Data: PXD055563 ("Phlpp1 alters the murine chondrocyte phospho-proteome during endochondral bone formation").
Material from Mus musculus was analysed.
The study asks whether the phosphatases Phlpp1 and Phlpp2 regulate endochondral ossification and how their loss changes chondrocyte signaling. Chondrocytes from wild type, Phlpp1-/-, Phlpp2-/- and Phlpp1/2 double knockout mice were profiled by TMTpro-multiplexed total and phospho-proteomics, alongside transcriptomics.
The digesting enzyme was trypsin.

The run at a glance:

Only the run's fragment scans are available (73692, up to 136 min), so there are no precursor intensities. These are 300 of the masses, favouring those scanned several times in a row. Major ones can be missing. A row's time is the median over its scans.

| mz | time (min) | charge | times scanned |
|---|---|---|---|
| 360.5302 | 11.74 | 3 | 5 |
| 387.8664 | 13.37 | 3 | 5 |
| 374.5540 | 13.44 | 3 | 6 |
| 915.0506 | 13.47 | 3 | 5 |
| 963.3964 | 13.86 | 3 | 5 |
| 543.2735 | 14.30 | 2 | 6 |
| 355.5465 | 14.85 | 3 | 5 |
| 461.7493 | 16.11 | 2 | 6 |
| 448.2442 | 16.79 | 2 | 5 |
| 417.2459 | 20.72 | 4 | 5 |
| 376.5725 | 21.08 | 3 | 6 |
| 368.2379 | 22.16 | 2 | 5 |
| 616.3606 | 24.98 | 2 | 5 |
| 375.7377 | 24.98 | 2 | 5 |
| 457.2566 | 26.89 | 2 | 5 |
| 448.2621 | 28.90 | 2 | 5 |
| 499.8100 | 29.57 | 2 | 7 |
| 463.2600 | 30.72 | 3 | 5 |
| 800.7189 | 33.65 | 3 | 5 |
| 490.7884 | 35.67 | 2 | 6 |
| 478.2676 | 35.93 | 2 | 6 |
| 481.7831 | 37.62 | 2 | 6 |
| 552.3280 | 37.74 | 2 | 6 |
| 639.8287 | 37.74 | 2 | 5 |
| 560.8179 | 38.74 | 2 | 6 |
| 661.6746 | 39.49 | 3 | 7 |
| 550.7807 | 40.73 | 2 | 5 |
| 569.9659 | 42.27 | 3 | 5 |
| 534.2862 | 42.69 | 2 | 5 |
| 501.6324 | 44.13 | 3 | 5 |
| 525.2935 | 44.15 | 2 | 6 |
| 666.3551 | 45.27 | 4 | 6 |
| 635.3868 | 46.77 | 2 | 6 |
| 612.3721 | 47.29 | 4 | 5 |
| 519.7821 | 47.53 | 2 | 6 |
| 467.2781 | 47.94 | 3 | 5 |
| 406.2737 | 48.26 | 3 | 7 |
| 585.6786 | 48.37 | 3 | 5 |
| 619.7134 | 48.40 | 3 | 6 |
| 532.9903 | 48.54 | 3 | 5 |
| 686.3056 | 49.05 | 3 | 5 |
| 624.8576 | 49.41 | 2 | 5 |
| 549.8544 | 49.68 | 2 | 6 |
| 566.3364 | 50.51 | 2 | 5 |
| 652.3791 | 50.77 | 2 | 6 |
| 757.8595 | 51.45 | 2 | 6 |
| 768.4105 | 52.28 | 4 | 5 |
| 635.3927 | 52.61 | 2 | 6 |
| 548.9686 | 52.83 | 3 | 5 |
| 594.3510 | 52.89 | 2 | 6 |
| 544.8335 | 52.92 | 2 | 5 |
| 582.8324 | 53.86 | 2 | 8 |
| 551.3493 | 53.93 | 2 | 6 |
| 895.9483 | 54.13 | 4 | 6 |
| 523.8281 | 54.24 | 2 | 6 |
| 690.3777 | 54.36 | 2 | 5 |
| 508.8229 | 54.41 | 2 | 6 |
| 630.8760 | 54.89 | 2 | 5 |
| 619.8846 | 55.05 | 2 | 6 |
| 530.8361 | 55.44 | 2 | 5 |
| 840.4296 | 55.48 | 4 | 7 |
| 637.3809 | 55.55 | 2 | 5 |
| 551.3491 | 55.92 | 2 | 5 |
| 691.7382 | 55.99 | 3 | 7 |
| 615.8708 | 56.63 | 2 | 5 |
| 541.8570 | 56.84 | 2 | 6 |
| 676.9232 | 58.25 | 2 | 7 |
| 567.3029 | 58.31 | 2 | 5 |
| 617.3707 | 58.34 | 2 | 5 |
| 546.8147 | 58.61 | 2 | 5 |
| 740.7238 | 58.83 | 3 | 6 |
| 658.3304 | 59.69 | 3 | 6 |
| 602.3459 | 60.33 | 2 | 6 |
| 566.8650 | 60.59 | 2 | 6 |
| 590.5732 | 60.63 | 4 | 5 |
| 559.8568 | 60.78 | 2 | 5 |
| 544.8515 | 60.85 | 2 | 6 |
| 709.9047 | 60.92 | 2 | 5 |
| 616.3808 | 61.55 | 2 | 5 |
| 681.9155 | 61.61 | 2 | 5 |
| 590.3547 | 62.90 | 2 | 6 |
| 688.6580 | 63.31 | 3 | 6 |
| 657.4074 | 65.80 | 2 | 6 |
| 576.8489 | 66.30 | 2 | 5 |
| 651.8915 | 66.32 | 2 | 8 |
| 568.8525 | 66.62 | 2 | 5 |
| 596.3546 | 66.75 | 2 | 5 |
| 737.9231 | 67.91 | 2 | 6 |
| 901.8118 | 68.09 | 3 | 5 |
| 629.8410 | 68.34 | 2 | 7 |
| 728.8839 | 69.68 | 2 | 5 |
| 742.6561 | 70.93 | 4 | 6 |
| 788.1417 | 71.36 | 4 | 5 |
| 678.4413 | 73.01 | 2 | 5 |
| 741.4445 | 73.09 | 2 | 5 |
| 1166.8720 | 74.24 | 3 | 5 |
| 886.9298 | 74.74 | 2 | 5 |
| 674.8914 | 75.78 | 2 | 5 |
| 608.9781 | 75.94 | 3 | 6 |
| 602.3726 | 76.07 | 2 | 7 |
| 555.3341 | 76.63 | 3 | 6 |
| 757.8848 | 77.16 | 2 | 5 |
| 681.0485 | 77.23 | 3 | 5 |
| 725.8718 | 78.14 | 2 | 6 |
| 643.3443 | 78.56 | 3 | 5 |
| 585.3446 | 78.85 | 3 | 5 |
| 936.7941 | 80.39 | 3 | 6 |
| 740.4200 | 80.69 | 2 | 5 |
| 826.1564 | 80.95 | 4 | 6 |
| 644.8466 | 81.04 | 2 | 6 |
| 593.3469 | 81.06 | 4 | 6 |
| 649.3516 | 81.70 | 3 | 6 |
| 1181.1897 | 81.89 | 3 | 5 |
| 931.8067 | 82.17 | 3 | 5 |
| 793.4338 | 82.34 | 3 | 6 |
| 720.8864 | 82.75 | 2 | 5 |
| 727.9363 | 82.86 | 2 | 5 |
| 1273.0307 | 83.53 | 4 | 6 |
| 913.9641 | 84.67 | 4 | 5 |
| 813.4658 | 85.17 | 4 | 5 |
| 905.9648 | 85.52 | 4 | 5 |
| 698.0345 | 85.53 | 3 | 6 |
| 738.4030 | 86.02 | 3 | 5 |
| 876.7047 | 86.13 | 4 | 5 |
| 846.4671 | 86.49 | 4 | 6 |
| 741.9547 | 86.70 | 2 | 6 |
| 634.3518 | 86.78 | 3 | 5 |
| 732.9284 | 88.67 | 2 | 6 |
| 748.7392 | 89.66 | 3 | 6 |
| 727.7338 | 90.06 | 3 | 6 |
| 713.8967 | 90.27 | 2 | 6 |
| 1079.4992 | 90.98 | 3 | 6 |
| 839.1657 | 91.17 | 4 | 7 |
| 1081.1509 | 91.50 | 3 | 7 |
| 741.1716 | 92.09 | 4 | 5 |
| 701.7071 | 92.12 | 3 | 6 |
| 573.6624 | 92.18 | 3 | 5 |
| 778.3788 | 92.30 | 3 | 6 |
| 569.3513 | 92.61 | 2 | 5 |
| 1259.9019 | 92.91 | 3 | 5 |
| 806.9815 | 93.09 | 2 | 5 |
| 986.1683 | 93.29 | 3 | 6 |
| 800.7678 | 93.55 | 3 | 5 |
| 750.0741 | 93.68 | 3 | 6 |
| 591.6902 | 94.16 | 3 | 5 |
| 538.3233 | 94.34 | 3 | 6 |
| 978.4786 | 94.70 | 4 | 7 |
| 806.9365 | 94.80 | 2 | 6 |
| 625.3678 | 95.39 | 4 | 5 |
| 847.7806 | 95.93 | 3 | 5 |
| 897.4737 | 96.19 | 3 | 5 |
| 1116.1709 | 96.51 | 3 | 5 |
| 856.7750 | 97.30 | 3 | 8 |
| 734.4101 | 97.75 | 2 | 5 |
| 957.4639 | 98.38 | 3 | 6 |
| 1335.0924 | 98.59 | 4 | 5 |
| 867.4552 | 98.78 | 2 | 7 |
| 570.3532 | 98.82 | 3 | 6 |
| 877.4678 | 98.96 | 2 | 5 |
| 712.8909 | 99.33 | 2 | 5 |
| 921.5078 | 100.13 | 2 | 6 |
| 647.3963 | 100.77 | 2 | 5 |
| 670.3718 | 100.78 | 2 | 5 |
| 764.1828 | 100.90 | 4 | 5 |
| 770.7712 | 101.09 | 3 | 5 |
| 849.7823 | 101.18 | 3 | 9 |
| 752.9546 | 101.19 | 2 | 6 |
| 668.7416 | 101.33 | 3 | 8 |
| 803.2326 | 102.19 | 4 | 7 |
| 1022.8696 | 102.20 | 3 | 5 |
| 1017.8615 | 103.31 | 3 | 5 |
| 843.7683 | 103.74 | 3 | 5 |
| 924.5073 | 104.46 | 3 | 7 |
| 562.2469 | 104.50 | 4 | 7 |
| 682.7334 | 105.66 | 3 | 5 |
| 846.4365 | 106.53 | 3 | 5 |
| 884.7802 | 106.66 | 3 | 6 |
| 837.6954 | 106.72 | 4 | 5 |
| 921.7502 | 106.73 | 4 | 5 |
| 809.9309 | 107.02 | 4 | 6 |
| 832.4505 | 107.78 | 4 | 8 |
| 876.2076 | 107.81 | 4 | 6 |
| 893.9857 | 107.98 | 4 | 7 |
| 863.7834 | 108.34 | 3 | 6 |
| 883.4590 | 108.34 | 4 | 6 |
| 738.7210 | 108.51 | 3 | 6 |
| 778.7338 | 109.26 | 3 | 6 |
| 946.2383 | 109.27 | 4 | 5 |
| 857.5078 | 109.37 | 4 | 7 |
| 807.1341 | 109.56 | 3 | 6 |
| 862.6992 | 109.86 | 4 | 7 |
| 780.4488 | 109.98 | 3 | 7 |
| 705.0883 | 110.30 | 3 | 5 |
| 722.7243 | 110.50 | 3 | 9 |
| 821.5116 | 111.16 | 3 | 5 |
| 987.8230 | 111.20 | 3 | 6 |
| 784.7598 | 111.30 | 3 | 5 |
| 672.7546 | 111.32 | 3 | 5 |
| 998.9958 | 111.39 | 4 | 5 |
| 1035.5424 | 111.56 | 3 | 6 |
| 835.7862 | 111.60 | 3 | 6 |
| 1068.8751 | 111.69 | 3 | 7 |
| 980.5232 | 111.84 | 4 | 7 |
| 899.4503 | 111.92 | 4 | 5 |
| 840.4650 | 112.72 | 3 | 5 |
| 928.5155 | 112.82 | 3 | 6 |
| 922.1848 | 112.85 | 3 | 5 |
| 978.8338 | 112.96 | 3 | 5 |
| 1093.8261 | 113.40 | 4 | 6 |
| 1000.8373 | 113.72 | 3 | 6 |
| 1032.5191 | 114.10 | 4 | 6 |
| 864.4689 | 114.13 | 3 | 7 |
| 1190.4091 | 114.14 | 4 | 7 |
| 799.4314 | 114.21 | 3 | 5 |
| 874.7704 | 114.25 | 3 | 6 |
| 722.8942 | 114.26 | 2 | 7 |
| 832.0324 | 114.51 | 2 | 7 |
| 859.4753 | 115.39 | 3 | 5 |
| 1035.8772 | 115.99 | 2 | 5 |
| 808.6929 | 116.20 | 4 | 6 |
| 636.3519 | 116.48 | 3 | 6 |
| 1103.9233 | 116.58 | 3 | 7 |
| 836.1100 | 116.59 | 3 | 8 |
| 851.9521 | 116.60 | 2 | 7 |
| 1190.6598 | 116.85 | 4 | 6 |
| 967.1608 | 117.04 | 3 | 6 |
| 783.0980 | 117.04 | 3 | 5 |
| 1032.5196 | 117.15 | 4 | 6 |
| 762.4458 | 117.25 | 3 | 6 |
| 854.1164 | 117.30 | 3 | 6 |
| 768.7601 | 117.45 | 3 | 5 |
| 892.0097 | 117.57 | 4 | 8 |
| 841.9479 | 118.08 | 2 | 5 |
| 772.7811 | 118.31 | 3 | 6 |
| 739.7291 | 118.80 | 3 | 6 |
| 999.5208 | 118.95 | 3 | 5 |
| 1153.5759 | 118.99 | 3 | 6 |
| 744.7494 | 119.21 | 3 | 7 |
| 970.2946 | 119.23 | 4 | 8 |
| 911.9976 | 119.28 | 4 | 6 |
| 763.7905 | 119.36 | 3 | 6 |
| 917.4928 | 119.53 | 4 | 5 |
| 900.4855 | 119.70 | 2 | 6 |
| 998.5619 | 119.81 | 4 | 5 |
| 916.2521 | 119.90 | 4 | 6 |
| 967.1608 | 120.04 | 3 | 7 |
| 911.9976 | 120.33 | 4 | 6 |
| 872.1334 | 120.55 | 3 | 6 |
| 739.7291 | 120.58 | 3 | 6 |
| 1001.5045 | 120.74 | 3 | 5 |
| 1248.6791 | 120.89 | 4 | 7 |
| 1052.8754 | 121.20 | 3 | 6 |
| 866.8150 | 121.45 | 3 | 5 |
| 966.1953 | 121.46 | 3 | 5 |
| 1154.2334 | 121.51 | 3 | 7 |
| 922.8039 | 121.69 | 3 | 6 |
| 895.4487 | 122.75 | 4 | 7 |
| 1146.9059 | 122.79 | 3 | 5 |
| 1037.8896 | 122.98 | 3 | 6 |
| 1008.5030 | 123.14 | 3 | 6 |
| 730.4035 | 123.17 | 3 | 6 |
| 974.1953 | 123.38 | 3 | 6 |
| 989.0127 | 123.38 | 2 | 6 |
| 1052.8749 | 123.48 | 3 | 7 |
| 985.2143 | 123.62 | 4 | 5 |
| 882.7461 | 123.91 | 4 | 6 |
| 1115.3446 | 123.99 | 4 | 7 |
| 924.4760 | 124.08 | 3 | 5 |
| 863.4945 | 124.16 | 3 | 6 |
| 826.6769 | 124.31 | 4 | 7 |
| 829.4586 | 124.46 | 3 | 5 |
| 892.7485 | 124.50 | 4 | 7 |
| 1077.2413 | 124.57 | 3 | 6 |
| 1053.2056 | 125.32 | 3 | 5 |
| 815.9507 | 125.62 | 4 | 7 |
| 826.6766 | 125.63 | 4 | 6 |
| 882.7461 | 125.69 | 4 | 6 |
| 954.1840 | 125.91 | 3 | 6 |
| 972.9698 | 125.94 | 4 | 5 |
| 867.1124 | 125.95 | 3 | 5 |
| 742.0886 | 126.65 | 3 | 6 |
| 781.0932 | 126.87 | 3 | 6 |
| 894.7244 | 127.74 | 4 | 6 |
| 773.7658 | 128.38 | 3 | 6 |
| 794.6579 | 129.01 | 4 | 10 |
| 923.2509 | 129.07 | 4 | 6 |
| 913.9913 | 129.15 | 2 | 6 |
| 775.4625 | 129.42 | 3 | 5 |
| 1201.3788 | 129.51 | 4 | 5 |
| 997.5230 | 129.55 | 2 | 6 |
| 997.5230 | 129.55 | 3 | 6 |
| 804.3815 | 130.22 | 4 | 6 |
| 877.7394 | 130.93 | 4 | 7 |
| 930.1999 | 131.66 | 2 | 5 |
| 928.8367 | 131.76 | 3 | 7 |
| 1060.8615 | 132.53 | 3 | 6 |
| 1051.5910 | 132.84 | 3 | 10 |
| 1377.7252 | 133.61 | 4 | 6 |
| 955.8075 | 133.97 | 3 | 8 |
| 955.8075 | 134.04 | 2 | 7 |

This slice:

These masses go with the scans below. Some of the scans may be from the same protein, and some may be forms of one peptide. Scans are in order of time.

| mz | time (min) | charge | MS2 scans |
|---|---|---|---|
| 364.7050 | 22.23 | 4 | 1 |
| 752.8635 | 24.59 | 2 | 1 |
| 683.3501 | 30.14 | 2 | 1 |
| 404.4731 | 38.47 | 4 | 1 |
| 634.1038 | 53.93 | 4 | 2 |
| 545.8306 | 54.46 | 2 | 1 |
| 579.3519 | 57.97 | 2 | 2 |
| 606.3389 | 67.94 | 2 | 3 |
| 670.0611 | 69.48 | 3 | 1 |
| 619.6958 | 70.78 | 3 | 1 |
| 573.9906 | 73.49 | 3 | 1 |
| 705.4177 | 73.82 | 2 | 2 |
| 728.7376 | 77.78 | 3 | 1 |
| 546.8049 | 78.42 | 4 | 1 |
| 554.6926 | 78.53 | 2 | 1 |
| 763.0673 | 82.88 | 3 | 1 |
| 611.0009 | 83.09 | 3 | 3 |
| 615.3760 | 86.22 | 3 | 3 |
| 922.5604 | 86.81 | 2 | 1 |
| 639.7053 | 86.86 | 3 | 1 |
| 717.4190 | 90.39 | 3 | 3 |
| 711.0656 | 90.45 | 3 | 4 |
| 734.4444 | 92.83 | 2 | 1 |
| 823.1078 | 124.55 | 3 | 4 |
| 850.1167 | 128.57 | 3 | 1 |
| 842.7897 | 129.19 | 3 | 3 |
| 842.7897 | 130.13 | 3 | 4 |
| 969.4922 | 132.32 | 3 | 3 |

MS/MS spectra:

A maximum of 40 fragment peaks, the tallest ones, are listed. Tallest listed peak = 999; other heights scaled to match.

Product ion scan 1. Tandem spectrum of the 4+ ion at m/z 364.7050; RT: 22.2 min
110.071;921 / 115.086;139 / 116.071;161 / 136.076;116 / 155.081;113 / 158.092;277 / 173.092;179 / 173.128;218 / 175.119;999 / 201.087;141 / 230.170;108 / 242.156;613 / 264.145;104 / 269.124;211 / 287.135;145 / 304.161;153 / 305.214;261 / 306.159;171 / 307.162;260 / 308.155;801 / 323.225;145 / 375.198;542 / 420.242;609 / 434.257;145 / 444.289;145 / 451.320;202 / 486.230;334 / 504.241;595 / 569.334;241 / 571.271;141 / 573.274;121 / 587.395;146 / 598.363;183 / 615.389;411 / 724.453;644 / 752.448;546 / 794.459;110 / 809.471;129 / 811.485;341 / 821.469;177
Possible peptides:
1) [+304.2071]-RPGHSLEAER, probability 99%
Source protein: Huntingtin-interacting protein 1-related protein (Hip1r, Q9JKY5)
Annotation:
y1	175.119
imm H	110.071
a4	724.453
b5 2+	420.242
y4	504.241
b4	752.448
y3	375.198
b3	615.389
y4-H2O	486.230
y1-NH3	158.092
cleaved tag	305.214
b3-NH3	598.363
internal EA-CO	173.092
b5-H2O	821.469
y2	304.161
a3	587.395
y2-NH3	287.135
internal EA	201.087
internal PG	155.081

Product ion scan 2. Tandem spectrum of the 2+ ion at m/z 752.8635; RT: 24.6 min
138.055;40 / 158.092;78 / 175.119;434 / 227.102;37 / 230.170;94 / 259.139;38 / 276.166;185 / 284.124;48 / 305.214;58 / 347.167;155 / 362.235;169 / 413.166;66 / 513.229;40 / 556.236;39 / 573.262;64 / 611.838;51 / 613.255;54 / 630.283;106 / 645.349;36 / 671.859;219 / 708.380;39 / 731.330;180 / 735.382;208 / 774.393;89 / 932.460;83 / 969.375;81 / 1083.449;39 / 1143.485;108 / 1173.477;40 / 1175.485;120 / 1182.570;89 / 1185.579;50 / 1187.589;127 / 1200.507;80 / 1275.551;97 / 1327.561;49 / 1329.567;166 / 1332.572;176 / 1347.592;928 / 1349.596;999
Possible peptides:
1) [+304.2071]-GP[+15.9949]P[+15.9949]GETGPEGDR, probability 75%
Source protein: a variant or close relative of Collagen alpha-1(IX) chain (Col9a1, Q05722), if the peptide is right
Annotation:
y1	175.119
y7	731.330
b1	362.235
y3	347.167
y11	1143.485
y6	630.283
b5	774.393
b7	932.460
y1-NH3	158.092
internal P[+15.9949]P[+15.9949]GE	413.166
y5	573.262
cleaved tag	305.214
y6-NH3	613.255
internal P[+15.9949]P[+15.9949]G	284.124
y5-NH3	556.236
b4	645.349

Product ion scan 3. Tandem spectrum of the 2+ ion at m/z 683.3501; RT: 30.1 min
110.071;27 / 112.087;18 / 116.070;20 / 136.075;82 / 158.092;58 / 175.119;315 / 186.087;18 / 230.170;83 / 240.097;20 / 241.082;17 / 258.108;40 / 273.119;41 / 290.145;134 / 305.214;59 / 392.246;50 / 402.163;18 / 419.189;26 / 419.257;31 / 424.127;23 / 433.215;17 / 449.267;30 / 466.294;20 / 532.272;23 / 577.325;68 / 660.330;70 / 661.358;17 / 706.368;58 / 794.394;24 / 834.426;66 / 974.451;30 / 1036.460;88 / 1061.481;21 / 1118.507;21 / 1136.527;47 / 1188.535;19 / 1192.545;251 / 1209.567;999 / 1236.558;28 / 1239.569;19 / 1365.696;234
Possible peptides:
1) [+304.2071]-SGQEQIEDR, probability 99%
Source protein: Huntingtin-interacting protein 1-related protein (Hip1r, Q9JKY5)
Annotation:
y1	175.119
precursor	1365.696
y2	290.145
y5	660.330
b3	577.325
b5	834.426
cleaved tag	305.214
y1-NH3	158.092
b4	706.368
b1	392.246
y2-NH3	273.119
b2	449.267
y8	974.451
y3	419.189
y4	532.272
y3-NH3	402.163
imm R-NH3	112.087

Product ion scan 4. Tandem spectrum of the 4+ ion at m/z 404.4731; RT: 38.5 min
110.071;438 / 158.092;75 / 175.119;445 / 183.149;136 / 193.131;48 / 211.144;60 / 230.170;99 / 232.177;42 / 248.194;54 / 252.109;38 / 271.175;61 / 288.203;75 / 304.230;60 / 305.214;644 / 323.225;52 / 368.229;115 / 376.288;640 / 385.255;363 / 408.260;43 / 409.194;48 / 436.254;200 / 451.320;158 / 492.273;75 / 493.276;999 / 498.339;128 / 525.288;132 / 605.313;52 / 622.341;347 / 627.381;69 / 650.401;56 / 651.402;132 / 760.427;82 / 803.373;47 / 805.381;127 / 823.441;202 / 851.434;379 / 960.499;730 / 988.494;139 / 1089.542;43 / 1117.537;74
Possible peptides:
1) [+304.2071]-RETC[+57.0215]HELPIR, probability 99%
Source protein: Collagen alpha-1(IX) chain (Col9a1, Q05722)
Annotation:
a5	960.499
cleaved tag	305.214
y1	175.119
imm H	110.071
b4	851.434
y3	385.255
a4	823.441
b5	988.494
y4	498.339
y3-NH3	368.229
y1-NH3	158.092
y2	288.203
b6	1117.537
y5	627.381
y2-NH3	271.175
y3 2+	193.131
a6	1089.542

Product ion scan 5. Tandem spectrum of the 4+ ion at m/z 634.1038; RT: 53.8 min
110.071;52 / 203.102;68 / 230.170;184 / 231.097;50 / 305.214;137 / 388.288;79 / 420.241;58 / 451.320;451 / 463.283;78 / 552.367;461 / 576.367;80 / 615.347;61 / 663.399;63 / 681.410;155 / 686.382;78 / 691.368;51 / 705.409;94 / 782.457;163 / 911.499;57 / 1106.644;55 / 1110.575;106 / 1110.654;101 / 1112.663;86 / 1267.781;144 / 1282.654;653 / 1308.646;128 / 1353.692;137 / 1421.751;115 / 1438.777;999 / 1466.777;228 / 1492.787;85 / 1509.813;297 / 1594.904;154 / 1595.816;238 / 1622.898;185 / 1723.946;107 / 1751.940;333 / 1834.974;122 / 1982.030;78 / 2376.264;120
Possible peptides:
1) [+304.2071]-DRDK[+304.2071]EADALETETK[+304.2071], probability 99%
Source protein: Pleckstrin homology-like domain family B member 1 (Phldb1, Q6PDH0)
Annotation:
b7	1438.777
y2	552.367
y1	451.320
b10	1751.940
b8	1509.813
b9	1622.898
y4	782.457
y3	681.410
a9	1594.904
cleaved tag	305.214
b11-H2O	1834.974
b7-NH3	1421.751
a10	1723.946
b8-NH3	1492.787
b12	1982.030
internal ET-CO	203.102
y3-H2O	663.399
b1	420.241
y5	911.499
b4-NH3	1106.644
b3	691.368
internal ET	231.097

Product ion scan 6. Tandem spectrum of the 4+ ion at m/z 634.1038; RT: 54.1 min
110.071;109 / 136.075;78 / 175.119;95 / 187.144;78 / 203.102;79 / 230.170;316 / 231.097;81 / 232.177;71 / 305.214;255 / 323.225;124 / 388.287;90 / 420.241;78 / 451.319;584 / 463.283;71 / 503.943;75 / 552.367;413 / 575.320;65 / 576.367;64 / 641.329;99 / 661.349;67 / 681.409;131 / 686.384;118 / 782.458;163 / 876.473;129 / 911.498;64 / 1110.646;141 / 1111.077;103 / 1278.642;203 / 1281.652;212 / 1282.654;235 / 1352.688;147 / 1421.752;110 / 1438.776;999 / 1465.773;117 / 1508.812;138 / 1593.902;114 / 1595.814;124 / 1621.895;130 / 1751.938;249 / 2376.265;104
The same precursor as scan 5 and at about the same time. The peaks in common include scan 5's b1, b7, b10, y1, y2, y3, y4 and y5.
Possible peptides:
1) [+304.2071]-DRDK[+304.2071]EADALETETK[+304.2071], probability 99%
Source protein: Pleckstrin homology-like domain family B member 1 (Phldb1, Q6PDH0)
Annotation:
b7	1438.776
y1	451.319
y2	552.367
cleaved tag	305.214
b10	1751.938
y4	782.458
y3	681.409
b10 2+	876.473
b7-NH3	1421.752
internal ET	231.097
internal ET-CO	203.102
b1	420.241
b8 3+	503.943
b12 3+	661.349
y5	911.498

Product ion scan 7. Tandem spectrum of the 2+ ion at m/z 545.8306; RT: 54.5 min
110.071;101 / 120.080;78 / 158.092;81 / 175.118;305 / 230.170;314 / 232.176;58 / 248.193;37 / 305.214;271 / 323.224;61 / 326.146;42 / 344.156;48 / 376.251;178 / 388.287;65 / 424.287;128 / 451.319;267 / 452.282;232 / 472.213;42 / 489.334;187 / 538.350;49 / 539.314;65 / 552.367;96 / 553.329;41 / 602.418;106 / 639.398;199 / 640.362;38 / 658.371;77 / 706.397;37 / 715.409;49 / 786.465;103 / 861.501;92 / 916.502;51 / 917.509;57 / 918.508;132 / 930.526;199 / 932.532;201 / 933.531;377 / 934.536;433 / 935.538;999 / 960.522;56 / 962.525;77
Possible peptides:
1) [+304.2071]-ALLQGER, probability 98%
Source protein: Pleckstrin homology-like domain family B member 1 (Phldb1, Q6PDH0)
Annotation:
y1	175.118
cleaved tag	305.214
b2	489.334
b1	376.251
b3	602.418
y1-NH3	158.092
y6	715.409
y3-NH3	344.156
y4-NH3	472.213

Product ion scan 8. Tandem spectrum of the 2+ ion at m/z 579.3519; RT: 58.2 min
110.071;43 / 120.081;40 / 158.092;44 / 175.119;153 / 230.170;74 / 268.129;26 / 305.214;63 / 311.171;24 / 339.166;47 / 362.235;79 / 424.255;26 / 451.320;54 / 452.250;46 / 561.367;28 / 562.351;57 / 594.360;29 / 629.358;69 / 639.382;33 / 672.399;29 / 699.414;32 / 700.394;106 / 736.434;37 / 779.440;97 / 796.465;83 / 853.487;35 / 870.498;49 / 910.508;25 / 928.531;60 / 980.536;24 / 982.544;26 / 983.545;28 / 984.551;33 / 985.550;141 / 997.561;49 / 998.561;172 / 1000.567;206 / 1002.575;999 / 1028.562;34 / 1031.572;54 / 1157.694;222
Possible peptides:
1) [+304.2071]-GPP[+15.9949]GALGLR, probability 75%
Source protein: Collagen alpha-1(IX) chain (Col9a1, Q05722), if the peptide is right
Annotation:
precursor	1157.694
y1	175.119
b5	700.394
y8-NH3	779.440
y8	796.465
b1	362.235
b4	629.358
cleaved tag	305.214
b7	870.498
internal PP[+15.9949]GA	339.166
internal PP[+15.9949]GAL	452.250
y1-NH3	158.092
y7	699.414
a5	672.399
internal PP[+15.9949]G	268.129

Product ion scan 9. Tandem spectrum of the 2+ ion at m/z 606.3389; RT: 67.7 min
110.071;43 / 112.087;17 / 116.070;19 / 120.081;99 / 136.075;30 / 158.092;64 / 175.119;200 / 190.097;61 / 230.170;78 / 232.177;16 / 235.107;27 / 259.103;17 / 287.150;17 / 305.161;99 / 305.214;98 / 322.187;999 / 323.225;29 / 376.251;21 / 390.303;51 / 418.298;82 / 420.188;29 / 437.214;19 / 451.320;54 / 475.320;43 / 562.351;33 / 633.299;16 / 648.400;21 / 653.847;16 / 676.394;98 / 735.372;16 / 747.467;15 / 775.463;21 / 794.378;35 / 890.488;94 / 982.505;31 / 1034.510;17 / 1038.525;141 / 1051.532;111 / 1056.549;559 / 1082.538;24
Possible peptides:
1) [+304.2071]-LGSNVDFR, probability 99%
Source protein: Collagen alpha-1(IX) chain (Col9a1, Q05722)
Annotation:
y2	322.187
y1	175.119
y2-NH3	305.161
imm F	120.081
cleaved tag	305.214
b4	676.394
b6	890.488
b1	418.298
y1-NH3	158.092
a1	390.303
b2	475.320
y7	794.378
b3	562.351
y3-NH3	420.188
b5	775.463
a4	648.400
y3	437.214
imm R-NH3	112.087
internal GSN	259.103
y5-NH3	633.299
a5	747.467

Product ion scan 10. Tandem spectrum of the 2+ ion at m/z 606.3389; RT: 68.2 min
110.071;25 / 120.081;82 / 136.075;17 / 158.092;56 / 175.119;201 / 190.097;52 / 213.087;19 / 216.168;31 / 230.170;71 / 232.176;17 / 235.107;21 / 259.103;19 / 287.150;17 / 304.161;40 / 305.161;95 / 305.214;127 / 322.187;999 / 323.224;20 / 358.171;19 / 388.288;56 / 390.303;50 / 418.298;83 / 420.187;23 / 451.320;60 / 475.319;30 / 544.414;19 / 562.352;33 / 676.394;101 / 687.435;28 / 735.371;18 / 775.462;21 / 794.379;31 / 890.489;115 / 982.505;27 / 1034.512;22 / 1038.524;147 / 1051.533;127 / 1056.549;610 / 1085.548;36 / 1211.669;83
Same precursor as scan 9. Shared peaks include that scan's b2, b3, b4, b5, b6, y1, y2 and y7.
Possible peptides:
1) [+304.2071]-LGSNVDFR, probability 99%
Source protein: Collagen alpha-1(IX) chain (Col9a1, Q05722)
Annotation:
y2	322.187
y1	175.119
cleaved tag	305.214
b6	890.489
b4	676.394
y2-NH3	305.161
b1	418.298
precursor	1211.669
imm F	120.081
y1-NH3	158.092
a1	390.303
b3	562.352
y7	794.379
b2	475.319
y3-NH3	420.187
b5	775.462
internal GSNV	358.171
internal GSN	259.103

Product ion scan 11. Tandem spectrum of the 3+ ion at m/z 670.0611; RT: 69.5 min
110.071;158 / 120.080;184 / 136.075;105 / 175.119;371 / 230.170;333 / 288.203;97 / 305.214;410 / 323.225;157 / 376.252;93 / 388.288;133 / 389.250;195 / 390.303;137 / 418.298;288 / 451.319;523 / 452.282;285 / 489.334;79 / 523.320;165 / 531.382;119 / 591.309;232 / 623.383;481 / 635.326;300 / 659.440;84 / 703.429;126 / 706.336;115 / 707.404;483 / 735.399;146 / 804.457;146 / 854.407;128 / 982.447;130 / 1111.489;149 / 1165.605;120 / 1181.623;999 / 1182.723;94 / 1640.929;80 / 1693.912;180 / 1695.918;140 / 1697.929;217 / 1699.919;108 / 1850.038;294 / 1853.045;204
Possible peptides:
1) [+304.2071]-LLQQENEELRK[+304.2071], probability 90%
Source protein: Tight junction-associated protein 1 (Tjap1, Q9DCD5)
Annotation:
y1	451.319
cleaved tag	305.214
b1	418.298
a1	390.303
b2	531.382
b3	659.440

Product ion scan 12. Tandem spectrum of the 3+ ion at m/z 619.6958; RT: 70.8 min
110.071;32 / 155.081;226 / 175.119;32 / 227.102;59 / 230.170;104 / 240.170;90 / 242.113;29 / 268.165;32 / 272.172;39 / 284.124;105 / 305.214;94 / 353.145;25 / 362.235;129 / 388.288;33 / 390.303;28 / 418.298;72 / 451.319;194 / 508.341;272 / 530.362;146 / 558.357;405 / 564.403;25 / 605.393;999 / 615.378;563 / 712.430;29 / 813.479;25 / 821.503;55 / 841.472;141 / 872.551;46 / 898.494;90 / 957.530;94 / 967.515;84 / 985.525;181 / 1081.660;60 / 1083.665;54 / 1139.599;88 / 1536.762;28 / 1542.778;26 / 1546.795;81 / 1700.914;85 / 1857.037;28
Possible peptides:
1) [+304.2071]-GPVGPEGSPGIPGK[+304.2071], probability 99%
Source protein: Collagen alpha-1(IX) chain (Col9a1, Q05722)
Annotation:
y3	605.393
b4	615.378
b3	558.357
y2	508.341
internal GP	155.081
y1	451.319
b8	985.525
a3	530.362
b6	841.472
b1	362.235
internal GPE	284.124
cleaved tag	305.214
a8	957.530
b7	898.494
b10	1139.599
b8-H2O	967.515
internal PE	227.102
y6	872.551
internal PGI	268.165
internal GSP	242.113
b5	712.430
a6	813.479

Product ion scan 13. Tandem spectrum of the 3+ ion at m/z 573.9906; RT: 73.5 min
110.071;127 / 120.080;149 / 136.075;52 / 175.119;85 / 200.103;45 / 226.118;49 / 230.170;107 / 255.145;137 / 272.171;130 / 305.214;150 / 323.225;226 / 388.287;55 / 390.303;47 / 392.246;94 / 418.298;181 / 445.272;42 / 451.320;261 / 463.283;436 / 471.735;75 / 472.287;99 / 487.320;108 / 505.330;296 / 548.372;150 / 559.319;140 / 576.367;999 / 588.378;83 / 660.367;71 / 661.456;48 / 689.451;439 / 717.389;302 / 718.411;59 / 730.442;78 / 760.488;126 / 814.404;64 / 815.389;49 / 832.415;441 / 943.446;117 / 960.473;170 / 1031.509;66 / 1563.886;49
Possible peptides:
1) [+304.2071]-SALLAQN[+0.9840]GTSSLPR, probability 99%
Source protein: Pleckstrin homology-like domain family B member 1 (Phldb1, Q6PDH0)
Annotation:
b3	576.367
y8	832.415
b4	689.451
b2	463.283
y7	717.389
y9	960.473
cleaved tag	305.214
a3	548.372
y5	559.319
y2-NH3	255.145
y2	272.171
b5	760.488
y9-NH3	943.446
y4	472.287
b1	392.246
y1	175.119
y9-H2O 2+	471.735
y6	660.367
y10	1031.509
y8-H2O	814.404
y8-NH3	815.389
a4	661.456
internal AQ	200.103
b2-H2O	445.272

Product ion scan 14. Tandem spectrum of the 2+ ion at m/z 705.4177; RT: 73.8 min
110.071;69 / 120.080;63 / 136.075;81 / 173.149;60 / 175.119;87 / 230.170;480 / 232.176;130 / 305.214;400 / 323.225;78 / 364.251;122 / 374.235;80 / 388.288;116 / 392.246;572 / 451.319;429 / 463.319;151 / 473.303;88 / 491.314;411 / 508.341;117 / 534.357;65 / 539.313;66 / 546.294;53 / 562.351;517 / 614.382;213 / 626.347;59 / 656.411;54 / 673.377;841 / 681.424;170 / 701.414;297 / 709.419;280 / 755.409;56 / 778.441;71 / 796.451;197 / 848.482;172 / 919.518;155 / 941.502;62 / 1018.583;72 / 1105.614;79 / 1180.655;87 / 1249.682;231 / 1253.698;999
Possible peptides:
1) [+304.2071]-SVAFSYK[+304.2071], probability 99%
Source protein: Collagen alpha-1(IX) chain (Col9a1, Q05722)
Annotation:
b1	392.246
b3	562.351
y1	451.319
b2	491.314
cleaved tag	305.214
y3	701.414
b4	709.419
y2	614.382
b5	796.451
y4	848.482
a4	681.424
y5	919.518
a2	463.319
a1	364.251
b2-H2O	473.303
imm Y	136.075
y6	1018.583
b5-H2O	778.441
a3	534.357
imm F	120.080
b6-H2O	941.502

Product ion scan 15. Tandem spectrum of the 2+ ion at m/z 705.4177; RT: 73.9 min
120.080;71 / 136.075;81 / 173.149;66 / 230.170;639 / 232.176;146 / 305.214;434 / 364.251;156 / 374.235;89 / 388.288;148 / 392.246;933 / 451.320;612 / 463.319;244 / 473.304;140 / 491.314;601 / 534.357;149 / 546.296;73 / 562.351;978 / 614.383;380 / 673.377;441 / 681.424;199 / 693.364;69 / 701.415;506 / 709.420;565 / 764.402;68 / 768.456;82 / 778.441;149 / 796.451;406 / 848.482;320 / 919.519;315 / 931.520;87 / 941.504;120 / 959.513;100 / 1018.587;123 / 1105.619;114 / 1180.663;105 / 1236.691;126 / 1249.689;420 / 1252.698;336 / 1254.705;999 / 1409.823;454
Same precursor as scan 14 and at about the same time. The peaks in common include scan 14's b4, b5, y1, y2, y3, y4, y5 and y6.
Possible peptides:
1) [+304.2071]-SVAFSYK[+304.2071], probability 99%
Source protein: Collagen alpha-1(IX) chain (Col9a1, Q05722)
Annotation:
b3	562.351
b1	392.246
y1	451.320
b2	491.314
b4	709.420
y3	701.415
precursor	1409.823
cleaved tag	305.214
b5	796.451
y2	614.383
y4	848.482
y5	919.519
a2	463.319
a4	681.424
a1	364.251
a3	534.357
b5-H2O	778.441
b2-H2O	473.304
y6	1018.587
b6-H2O	941.504
b6	959.513
a6	931.520
a5	768.456
imm Y	136.075
imm F	120.080

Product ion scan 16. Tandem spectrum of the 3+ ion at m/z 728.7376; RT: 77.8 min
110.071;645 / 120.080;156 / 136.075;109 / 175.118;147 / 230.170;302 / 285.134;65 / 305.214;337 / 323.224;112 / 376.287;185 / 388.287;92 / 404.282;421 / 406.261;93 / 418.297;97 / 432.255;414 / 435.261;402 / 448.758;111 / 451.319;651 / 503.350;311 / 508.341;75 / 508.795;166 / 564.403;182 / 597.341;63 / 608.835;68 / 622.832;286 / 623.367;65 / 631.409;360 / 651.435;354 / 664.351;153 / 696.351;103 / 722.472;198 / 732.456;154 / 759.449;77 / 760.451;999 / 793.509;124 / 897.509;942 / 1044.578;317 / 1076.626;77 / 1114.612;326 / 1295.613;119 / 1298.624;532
Possible peptides:
1) [+304.2071]-VVQEHFAEM[+15.9949]AASLK[+304.2071], probability 99%
Source protein: a variant or close relative of Collagen alpha-1(IX) chain (Col9a1, Q05722)
Annotation:
b4	760.451
b5	897.509
y1	451.319
imm H	110.071
b1	404.282
b3	631.409
y3	651.435
cleaved tag	305.214
b6	1044.578
b2	503.350
b8 2+	622.832
y4	722.472
a1	376.287
y2	564.403
imm F	120.080
a4	732.456
y5	793.509
b9 2+	696.351
y8-CH4SO	1076.626
internal HF	285.134

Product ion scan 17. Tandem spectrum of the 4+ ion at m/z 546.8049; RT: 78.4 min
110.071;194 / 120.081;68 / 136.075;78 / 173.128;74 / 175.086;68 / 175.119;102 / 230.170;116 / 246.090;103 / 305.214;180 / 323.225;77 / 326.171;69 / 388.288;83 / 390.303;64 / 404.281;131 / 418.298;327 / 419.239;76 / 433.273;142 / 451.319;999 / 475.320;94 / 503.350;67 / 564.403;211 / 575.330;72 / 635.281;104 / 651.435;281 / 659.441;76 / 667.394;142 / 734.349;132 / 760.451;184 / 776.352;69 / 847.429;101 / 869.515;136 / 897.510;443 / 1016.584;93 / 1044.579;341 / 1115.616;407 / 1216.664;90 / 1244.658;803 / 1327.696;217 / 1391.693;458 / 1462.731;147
Same neutral mass as scan 16, at another charge. The peaks in common include scan 16's b1, b2, b4, b5, b6, y1, y2 and y3.
Possible peptides:
1) [+304.2071]-VVQEHFAEM[+15.9949]AASLK[+304.2071], probability 99%
Source protein: a variant or close relative of Collagen alpha-1(IX) chain (Col9a1, Q05722)
Annotation:
y1	451.319
b8	1244.658
b9	1391.693
b5	897.510
b7	1115.616
b6	1044.579
y3	651.435
b9-CH4SO	1327.696
y2	564.403
imm H	110.071
b4	760.451
cleaved tag	305.214
b10	1462.731
a5	869.515
b1	404.281
a6	1016.584
a8	1216.664
imm F	120.081
b2	503.350

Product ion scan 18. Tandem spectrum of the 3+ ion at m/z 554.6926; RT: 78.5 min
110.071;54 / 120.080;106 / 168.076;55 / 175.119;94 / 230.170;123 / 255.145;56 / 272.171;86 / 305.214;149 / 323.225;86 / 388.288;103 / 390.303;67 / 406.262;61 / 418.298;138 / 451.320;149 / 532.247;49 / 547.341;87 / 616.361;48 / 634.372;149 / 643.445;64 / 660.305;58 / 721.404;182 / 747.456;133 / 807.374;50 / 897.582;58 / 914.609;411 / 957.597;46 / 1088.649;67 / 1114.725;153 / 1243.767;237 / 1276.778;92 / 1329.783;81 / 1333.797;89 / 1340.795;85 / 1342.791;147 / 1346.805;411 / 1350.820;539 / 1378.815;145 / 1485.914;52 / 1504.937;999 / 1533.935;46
Possible peptides:
1) [+304.2071]-IESLPIK[+304.2071]PR isolated at M+1, probability 99%
Source protein: Collagen alpha-1(IX) chain (Col9a1, Q05722)
Annotation:
y5	914.609
y8	1243.767
y7	1114.725
cleaved tag	305.214
b3	634.372
b1	418.298
b4	747.456
y1	175.119
b2	547.341
y2	272.171
a1	390.303
internal PIK[+304.2071]	643.445
y5-NH3	897.582
y2-NH3	255.145
b3-H2O	616.361
b6	957.597

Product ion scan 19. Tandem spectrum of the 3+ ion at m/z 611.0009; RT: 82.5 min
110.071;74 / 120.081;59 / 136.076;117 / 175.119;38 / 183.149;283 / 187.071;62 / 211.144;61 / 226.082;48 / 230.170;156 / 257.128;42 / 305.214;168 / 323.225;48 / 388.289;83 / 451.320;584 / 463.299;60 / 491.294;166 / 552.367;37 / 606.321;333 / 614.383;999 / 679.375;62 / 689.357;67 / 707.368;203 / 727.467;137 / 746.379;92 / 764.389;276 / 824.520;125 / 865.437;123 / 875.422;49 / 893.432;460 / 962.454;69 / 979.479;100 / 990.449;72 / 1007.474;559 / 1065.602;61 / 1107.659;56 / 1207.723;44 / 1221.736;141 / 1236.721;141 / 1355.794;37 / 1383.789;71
Possible peptides:
1) [+304.2071]-WDTGENPIYK[+304.2071], probability 99%
Source protein: Integrin beta-1 (Itgb1, P09055)
Annotation:
y2	614.383
y1	451.320
b6	1007.474
b5	893.432
b2	606.321
internal PI-CO	183.149
b4	764.389
b3	707.368
cleaved tag	305.214
b1	491.294
y3	727.467
y4	824.520
a5	865.437
imm Y	136.076
a6	979.479
b4-H2O	746.379
b6-NH3	990.449
b3-H2O	689.357
a3	679.375
internal GE	187.071
internal PI	211.144
a1	463.299
b5-H2O	875.422

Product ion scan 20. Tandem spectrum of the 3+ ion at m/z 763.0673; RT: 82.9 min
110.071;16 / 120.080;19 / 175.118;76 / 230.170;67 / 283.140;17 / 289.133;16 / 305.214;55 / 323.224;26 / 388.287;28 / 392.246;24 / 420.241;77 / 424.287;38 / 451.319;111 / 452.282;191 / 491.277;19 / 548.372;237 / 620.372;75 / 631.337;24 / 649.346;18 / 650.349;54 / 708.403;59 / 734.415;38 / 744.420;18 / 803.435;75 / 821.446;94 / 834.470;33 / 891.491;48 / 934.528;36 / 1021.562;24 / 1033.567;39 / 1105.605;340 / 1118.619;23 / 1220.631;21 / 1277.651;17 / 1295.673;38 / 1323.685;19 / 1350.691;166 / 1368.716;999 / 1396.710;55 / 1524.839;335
Possible peptides:
1) [+304.2071]-FPANSISN[+0.9840]GGSELC[+57.0215]PK[+304.2071], probability 90%
Source protein: Collagen alpha-1(IX) chain (Col9a1, Q05722)
Annotation:
y2	548.372
b1	452.282
y1	451.319
b5	821.446
b3	620.372
b5-H2O	803.435
y3	708.403
cleaved tag	305.214
b4	734.415
a1	424.287
b6	934.528
b7	1021.562
imm F	120.080
internal PAN	283.140

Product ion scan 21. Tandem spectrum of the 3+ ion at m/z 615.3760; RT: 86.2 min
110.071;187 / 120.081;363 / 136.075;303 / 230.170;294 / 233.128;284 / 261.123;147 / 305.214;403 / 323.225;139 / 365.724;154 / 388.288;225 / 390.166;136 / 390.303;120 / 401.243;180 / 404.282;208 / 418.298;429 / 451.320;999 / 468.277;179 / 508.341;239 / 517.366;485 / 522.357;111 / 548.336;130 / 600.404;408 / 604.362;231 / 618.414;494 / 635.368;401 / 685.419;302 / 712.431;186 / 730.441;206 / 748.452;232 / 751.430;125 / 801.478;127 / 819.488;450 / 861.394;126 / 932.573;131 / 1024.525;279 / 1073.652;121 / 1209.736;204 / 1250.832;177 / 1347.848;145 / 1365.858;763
Possible peptides:
1) [+304.2071]-VVGSTALQVAYK[+304.2071], probability 95%
Source protein: Collagen alpha-1(IX) chain (Col9a1, Q05722)
Annotation:
y1	451.320
b6	819.488
cleaved tag	305.214
imm Y	136.075
y3	685.419
b5	748.452
b1	404.282
b5-H2O	730.441
b7	932.573
b6-H2O	801.478

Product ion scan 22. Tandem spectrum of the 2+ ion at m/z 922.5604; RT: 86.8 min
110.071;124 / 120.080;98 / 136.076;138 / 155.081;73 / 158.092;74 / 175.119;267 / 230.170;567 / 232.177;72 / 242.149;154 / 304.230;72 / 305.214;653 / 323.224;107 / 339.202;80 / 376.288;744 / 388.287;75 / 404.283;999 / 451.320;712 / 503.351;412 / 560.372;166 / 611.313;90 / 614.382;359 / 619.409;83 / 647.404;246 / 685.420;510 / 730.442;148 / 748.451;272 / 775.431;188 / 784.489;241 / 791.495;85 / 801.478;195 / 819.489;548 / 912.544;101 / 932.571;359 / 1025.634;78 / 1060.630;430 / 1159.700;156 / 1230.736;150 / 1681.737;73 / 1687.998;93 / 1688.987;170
The same neutral mass as scan 21, in a different charge state. Shared peaks include that scan's b1, b5, b6, b7, y1 and y3.
Possible peptides:
1) [+304.2071]-VVGSTALQVAYK[+304.2071], probability 99%
Source protein: Collagen alpha-1(IX) chain (Col9a1, Q05722)
Annotation:
b1	404.283
a1	376.288
y1	451.320
cleaved tag	305.214
b6	819.489
y3	685.420
b8	1060.630
b2	503.351
b7	932.571
y2	614.382
b5	748.451
b4	647.404
y4	784.489
b6-H2O	801.478
b3	560.372
b9	1159.700
internal LQ	242.149
b10	1230.736
b5-H2O	730.442
imm Y	136.076
y5	912.544
a6	791.495
a4	619.409
y6	1025.634

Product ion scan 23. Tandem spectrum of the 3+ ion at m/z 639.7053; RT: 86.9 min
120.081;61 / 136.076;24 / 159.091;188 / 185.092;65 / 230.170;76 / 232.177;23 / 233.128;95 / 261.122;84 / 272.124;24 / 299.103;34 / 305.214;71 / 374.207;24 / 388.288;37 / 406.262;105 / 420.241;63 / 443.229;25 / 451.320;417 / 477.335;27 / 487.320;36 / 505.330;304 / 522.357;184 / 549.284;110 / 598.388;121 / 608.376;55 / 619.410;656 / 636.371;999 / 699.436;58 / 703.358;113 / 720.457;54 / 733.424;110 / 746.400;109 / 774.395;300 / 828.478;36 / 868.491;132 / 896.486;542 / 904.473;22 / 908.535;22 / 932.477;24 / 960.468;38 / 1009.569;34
Possible peptides:
1) [+304.2071]-TVMPYISTTPAK[+304.2071], probability 99%
Source protein: Integrin beta-1 (Itgb1, P09055)
Annotation:
b3	636.371
y3	619.410
b5	896.486
y1	451.320
b2	505.330
y2	522.357
a5	868.491
b4	733.424
b1	406.262
internal PY-CO	233.128
internal PY	261.122
cleaved tag	305.214
a3	608.376
y4	720.457
b2-H2O	487.320
b6	1009.569
a2	477.335
internal PYI	374.207
imm Y	136.076
y6	908.535

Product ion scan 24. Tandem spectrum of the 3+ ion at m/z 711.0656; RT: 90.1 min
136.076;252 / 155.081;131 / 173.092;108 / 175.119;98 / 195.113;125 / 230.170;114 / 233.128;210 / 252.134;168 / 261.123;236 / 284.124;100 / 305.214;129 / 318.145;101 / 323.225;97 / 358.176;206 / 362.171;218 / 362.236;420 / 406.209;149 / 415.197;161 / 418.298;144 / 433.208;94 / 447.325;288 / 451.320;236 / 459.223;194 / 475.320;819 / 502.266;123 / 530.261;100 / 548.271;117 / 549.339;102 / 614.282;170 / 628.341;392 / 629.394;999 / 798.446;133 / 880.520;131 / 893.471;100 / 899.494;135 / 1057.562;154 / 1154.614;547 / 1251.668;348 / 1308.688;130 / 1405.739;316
Possible peptides:
1) [+304.2071]-GIPGPPGPPGTTGLPGELGR, probability 99%
Source protein: Collagen alpha-1(IX) chain (Col9a1, Q05722)
Annotation:
b4	629.394
b2	475.320
y12	1154.614
b1	362.236
y6	628.341
y13	1251.668
y15	1405.739
a2	447.325
internal PGP	252.134
y11	1057.562
internal PGPPG	406.209
y9	899.494
y8	798.446
b7	880.520
internal PG	155.081
y14	1308.688
cleaved tag	305.214
internal PP	195.113
internal PGE	284.124
y1	175.119

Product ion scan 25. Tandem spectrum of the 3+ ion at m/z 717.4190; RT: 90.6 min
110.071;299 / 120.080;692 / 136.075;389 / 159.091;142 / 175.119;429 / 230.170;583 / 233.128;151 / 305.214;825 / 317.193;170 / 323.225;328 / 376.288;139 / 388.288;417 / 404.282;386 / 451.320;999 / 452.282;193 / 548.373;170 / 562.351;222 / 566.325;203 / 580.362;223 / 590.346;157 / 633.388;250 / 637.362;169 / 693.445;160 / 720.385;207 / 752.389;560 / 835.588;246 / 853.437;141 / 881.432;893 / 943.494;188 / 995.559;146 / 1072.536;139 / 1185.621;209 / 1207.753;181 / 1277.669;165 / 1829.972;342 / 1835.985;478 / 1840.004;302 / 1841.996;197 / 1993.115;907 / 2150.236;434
Possible peptides:
1) [+304.2071]-VK[+304.2071]ELEQQLQEAAR, probability 90%
Source protein: Pleckstrin homology-like domain family B member 1 (Phldb1, Q6PDH0)
Annotation:
cleaved tag	305.214
precursor	2150.236
y1	175.119
b1	404.282
y10	1185.621
y8	943.494
b5	1207.753
y3	317.193
y9	1072.536
a1	376.288

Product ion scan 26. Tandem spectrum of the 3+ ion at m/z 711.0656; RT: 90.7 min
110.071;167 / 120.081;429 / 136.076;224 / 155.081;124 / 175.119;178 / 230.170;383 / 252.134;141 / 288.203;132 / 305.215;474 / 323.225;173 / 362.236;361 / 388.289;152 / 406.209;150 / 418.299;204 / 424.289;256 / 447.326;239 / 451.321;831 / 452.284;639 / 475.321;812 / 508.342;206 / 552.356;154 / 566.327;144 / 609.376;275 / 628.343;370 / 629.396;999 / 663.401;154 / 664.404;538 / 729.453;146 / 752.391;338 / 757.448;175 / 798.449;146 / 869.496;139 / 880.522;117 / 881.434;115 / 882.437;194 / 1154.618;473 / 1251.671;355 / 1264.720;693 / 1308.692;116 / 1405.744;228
The same precursor as scan 24. Shared peaks include scan 24's b7, y1, y6, y8, y12, y13, y14 and y15.
Possible peptides:
1) [+304.2071]-GIPGPPGPPGTTGLPGELGR, probability 99%
Source protein: Collagen alpha-1(IX) chain (Col9a1, Q05722)
Annotation:
b4	629.396
b2	475.321
cleaved tag	305.215
y12	1154.618
y6	628.343
b1	362.236
y13	1251.671
a2	447.326
y15	1405.744
y1	175.119
internal PGPPG	406.209
y8	798.449
internal PGP	252.134
b7	880.522
y14	1308.692

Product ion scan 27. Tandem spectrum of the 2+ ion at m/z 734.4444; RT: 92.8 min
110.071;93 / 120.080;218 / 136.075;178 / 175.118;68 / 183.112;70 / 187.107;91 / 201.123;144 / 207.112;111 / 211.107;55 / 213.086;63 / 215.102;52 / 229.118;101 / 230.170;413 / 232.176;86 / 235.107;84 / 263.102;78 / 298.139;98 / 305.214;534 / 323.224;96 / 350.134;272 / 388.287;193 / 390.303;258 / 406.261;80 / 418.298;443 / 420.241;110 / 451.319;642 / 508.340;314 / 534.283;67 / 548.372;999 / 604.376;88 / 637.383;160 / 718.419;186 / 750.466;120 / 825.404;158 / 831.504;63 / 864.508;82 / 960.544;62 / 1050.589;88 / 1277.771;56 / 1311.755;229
Possible peptides:
1) [+304.2071]-IWNLEGK[+304.2071], probability 99%
Source protein: Nucleoporin Nup37 (Nup37, Q9CWU9)
Annotation:
y1	451.319
cleaved tag	305.214
b1	418.298
y2	508.340
a1	390.303
b3	718.419
y3	637.383
y4	750.466
b2	604.376
y6	1050.589
y5	864.508
b4	831.504
b5	960.544

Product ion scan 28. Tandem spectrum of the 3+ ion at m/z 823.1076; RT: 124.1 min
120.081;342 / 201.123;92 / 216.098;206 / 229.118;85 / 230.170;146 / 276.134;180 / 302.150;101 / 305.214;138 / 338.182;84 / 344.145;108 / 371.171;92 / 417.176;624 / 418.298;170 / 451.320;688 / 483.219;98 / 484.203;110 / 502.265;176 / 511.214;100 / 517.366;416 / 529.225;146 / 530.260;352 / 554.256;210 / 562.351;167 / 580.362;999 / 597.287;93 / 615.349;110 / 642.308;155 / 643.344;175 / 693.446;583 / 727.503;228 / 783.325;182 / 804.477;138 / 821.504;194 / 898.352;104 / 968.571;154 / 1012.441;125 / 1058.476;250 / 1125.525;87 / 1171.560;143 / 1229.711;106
Possible peptides:
1) IGQDDLPGFDLISQFQIEK[+304.2071], probability 99%
Source protein: Collagen alpha-1(IX) chain (Col9a1, Q05722)
Annotation:
y2	580.362
y1	451.320
internal PGFD	417.176
y3	693.446
internal PGFDL	530.260
imm F	120.081
b10	1058.476
internal SQ	216.098
y4	821.504
internal QF	276.134
internal PGFDLI	643.344
y2-H2O	562.351
b6	642.308
y5	968.571
b5	529.225
b11	1171.560
cleaved tag	305.214
y4-NH3	804.477
internal DDL	344.145
internal PGF	302.150
b5-H2O	511.214
internal IS	201.123
internal DL	229.118

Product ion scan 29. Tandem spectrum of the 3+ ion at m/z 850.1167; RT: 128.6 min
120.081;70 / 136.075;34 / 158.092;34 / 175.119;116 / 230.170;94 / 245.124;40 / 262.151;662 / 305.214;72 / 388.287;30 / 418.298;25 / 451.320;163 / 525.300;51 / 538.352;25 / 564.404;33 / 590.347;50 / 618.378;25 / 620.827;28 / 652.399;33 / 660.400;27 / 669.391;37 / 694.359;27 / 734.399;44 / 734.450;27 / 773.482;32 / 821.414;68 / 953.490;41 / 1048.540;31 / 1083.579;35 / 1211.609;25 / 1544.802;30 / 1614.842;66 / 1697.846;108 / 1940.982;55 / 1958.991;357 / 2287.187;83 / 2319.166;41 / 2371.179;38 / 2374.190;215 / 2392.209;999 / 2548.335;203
Possible peptides: unknown

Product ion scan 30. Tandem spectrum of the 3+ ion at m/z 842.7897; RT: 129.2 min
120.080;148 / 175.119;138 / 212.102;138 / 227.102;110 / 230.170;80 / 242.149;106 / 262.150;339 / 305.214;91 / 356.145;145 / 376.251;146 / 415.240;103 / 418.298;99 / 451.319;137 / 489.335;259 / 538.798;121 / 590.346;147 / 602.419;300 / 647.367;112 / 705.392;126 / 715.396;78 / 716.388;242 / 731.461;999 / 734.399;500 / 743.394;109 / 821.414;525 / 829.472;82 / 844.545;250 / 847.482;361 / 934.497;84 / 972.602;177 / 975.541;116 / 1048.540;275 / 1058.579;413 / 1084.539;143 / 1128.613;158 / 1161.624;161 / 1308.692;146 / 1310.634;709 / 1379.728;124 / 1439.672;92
Possible peptides:
1) [+304.2071]-GLDGSLQTAAFLNLPSLFDSR, probability 98%
Source protein: Collagen alpha-1(IX) chain (Col9a1, Q05722)
Annotation:
y7	821.414
b5	734.399
b8-H2O	1058.579
b6	847.482
y2	262.150
y9	1048.540
b5-H2O	716.388
y10	1161.624
imm F	120.080
b3	590.346
y11	1308.692
y1	175.119
y12	1379.728
b7	975.541
b4	647.367
internal LQ	242.149
cleaved tag	305.214
y8	934.497
b6-H2O	829.472
Looks chimeric with: [+304.2071]-ALLELQLEPEELYQTFQR (3+), giving b2 489.335, b3 602.419, b4 731.461, b5 844.545, b6 972.602, y8 1084.539, y10 1310.634, y11 1439.672

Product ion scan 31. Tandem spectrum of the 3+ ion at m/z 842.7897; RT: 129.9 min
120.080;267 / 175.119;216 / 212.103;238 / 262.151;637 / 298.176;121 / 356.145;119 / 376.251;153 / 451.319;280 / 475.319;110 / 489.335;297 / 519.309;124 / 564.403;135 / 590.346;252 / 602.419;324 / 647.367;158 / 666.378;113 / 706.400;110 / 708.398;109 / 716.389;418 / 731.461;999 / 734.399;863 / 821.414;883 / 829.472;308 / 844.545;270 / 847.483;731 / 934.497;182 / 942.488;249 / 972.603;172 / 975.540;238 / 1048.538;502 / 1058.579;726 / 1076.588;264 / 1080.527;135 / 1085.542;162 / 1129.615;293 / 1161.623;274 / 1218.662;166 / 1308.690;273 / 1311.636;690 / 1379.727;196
Same precursor as scan 30. Shared peaks include scan 30's y1, y2, y7, y8, y9, y10, y11 and y12.
Possible peptides:
1) [+304.2071]-GLDGSLQTAAFLNLPSLFDSR, probability 99%
Source protein: Collagen alpha-1(IX) chain (Col9a1, Q05722)
Annotation:
y7	821.414
b5	734.399
b6	847.483
b8-H2O	1058.579
y2	262.151
y9	1048.538
b5-H2O	716.389
b6-H2O	829.472
b9-H2O	1129.615
y10	1161.623
y11	1308.690
imm F	120.080
b8	1076.588
b3	590.346
b7	975.540
y1	175.119
y12	1379.727
y8	934.497
b10	1218.662
b4	647.367
internal LPS	298.176
a5	706.400
b2	475.319

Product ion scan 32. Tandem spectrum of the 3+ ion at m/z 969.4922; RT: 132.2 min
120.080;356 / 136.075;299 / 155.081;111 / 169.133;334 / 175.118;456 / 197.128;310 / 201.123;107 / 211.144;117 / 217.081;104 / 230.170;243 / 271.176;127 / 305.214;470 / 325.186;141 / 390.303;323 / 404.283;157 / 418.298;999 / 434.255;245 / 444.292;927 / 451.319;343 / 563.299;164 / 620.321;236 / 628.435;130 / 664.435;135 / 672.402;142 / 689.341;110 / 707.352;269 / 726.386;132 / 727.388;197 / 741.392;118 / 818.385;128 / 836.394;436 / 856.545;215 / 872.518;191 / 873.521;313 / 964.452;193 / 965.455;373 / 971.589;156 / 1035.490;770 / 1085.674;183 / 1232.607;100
Possible peptides:
1) [+304.2071]-EEGSEQAPVMSEDELVSIIDGVLR, probability 99%
Source protein: Multiple coagulation factor deficiency protein 2 homolog (Mcfd2, Q8K5B2)
Annotation:
y4	444.292
b7	1035.490
cleaved tag	305.214
y1	175.118
b5	836.394
internal PV-CO	169.133
internal PV	197.128
b4	707.352
b1	434.255
b3	620.321
b6	964.452
y8	872.518
b2	563.299
y9	971.589
y6	672.402
b5-H2O	818.385
y2-NH3	271.176
b4-H2O	689.341
internal SI	201.123
internal SE	217.081

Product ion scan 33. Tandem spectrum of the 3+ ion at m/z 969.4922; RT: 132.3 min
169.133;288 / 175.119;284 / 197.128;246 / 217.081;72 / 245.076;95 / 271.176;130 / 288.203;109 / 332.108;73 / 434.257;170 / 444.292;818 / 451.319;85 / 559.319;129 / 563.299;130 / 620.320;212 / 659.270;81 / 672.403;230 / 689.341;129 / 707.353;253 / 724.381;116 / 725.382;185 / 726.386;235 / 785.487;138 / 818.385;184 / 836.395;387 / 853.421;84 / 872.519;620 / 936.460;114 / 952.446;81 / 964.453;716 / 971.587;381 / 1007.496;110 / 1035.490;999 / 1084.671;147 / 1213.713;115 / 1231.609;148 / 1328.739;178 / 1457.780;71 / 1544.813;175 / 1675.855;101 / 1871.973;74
The same precursor as scan 32 and at about the same time. Recurring here: that scan's b5, b6, b7, y1, y4, y6, y8 and y9.
Possible peptides:
1) [+304.2071]-EEGSEQAPVMSEDELVSIIDGVLR, probability 99%
Source protein: Multiple coagulation factor deficiency protein 2 homolog (Mcfd2, Q8K5B2)
Annotation:
b7	1035.490
y4	444.292
b6	964.453
y8	872.519
b5	836.395
y9	971.587
internal PV-CO	169.133
y1	175.119
b4	707.353
internal PV	197.128
y6	672.403
b3	620.320
b5-H2O	818.385
y12	1328.739
y14	1544.813
b1	434.257
b9	1231.609
y10	1084.671
y7	785.487
b2	563.299
y2-NH3	271.176
b4-H2O	689.341
y5	559.319
y11	1213.713
a6	936.460
a7	1007.496
y2	288.203
y15	1675.855
internal ED	245.076
internal PVMSED	659.270
y17	1871.973
internal SED	332.108
internal SE	217.081
y13	1457.780

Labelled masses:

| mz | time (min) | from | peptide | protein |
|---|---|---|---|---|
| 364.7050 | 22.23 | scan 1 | [+304.2071]-RPGHSLEAER | Hip1r |
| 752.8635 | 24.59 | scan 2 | [+304.2071]-GP[+15.9949]P[+15.9949]GETGPEGDR (uncertain) | a variant or close relative of Col9a1, if the peptide is right |
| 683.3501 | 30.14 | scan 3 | [+304.2071]-SGQEQIEDR | Hip1r |
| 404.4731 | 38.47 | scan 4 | [+304.2071]-RETC[+57.0215]HELPIR | Col9a1 |
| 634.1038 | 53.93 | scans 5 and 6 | [+304.2071]-DRDK[+304.2071]EADALETETK[+304.2071] | Phldb1 |
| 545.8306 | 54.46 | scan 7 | [+304.2071]-ALLQGER | Phldb1 |
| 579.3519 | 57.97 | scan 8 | [+304.2071]-GPP[+15.9949]GALGLR (uncertain) | Col9a1, if the peptide is right |
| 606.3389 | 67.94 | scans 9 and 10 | [+304.2071]-LGSNVDFR | Col9a1 |
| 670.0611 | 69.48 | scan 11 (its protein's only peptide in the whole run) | [+304.2071]-LLQQENEELRK[+304.2071] | Tjap1 (rests on one peptide) |
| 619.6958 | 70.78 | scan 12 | [+304.2071]-GPVGPEGSPGIPGK[+304.2071] | Col9a1 |
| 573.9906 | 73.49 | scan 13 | [+304.2071]-SALLAQN[+0.9840]GTSSLPR | Phldb1 |
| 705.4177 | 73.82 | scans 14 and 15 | [+304.2071]-SVAFSYK[+304.2071] | Col9a1 |
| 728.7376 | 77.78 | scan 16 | [+304.2071]-VVQEHFAEM[+15.9949]AASLK[+304.2071] | a variant or close relative of Col9a1 |
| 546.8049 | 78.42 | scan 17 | [+304.2071]-VVQEHFAEM[+15.9949]AASLK[+304.2071] | a variant or close relative of Col9a1 |
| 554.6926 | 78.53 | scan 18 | [+304.2071]-IESLPIK[+304.2071]PR isolated at M+1 | Col9a1 |
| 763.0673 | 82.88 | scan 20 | [+304.2071]-FPANSISN[+0.9840]GGSELC[+57.0215]PK[+304.2071] | Col9a1 |
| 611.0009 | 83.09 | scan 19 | [+304.2071]-WDTGENPIYK[+304.2071] | Itgb1 |
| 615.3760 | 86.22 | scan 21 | [+304.2071]-VVGSTALQVAYK[+304.2071] | Col9a1 |
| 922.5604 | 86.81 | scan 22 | [+304.2071]-VVGSTALQVAYK[+304.2071] | Col9a1 |
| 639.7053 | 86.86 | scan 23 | [+304.2071]-TVMPYISTTPAK[+304.2071] | Itgb1 |
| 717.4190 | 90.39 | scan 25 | [+304.2071]-VK[+304.2071]ELEQQLQEAAR | Phldb1 |
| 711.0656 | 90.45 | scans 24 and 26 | [+304.2071]-GIPGPPGPPGTTGLPGELGR | Col9a1 |
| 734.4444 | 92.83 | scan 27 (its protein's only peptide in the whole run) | [+304.2071]-IWNLEGK[+304.2071] | Nup37 (rests on one peptide) |
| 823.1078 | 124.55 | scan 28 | IGQDDLPGFDLISQFQIEK[+304.2071] | Col9a1 |
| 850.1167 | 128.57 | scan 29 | unknown | - |
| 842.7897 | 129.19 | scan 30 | [+304.2071]-GLDGSLQTAAFLNLPSLFDSR | Col9a1 |
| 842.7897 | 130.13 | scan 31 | [+304.2071]-GLDGSLQTAAFLNLPSLFDSR | Col9a1 |
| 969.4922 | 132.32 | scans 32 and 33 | [+304.2071]-EEGSEQAPVMSEDELVSIIDGVLR | Mcfd2 |

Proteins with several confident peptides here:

- Scans 1 and 3: 2 peptides of Huntingtin-interacting protein 1-related protein (Hip1r, Q9JKY5). These scans cover residues 15-24 and 955-963 of its 1068 residues.
- Scans 4, 9, 10, 12, 14, 15, 16, 17, 18, 20, 21, 22, 24, 26, 28, 30 and 31: 11 peptides of Collagen alpha-1(IX) chain (Col9a1, Q05722) or of its close relatives. Scans 2 and 8 may belong here too.
- Scans 5, 6, 7, 13 and 25: 4 peptides of Pleckstrin homology-like domain family B member 1 (Phldb1, Q6PDH0). These scans cover residues 739-751, 758-764, 795-808 and 1012-1025 of its 1371 residues.
- Scans 19 and 23: 2 peptides of Integrin beta-1 (Itgb1, P09055). These scans cover residues 191-202 and 775-784 of its 798 residues.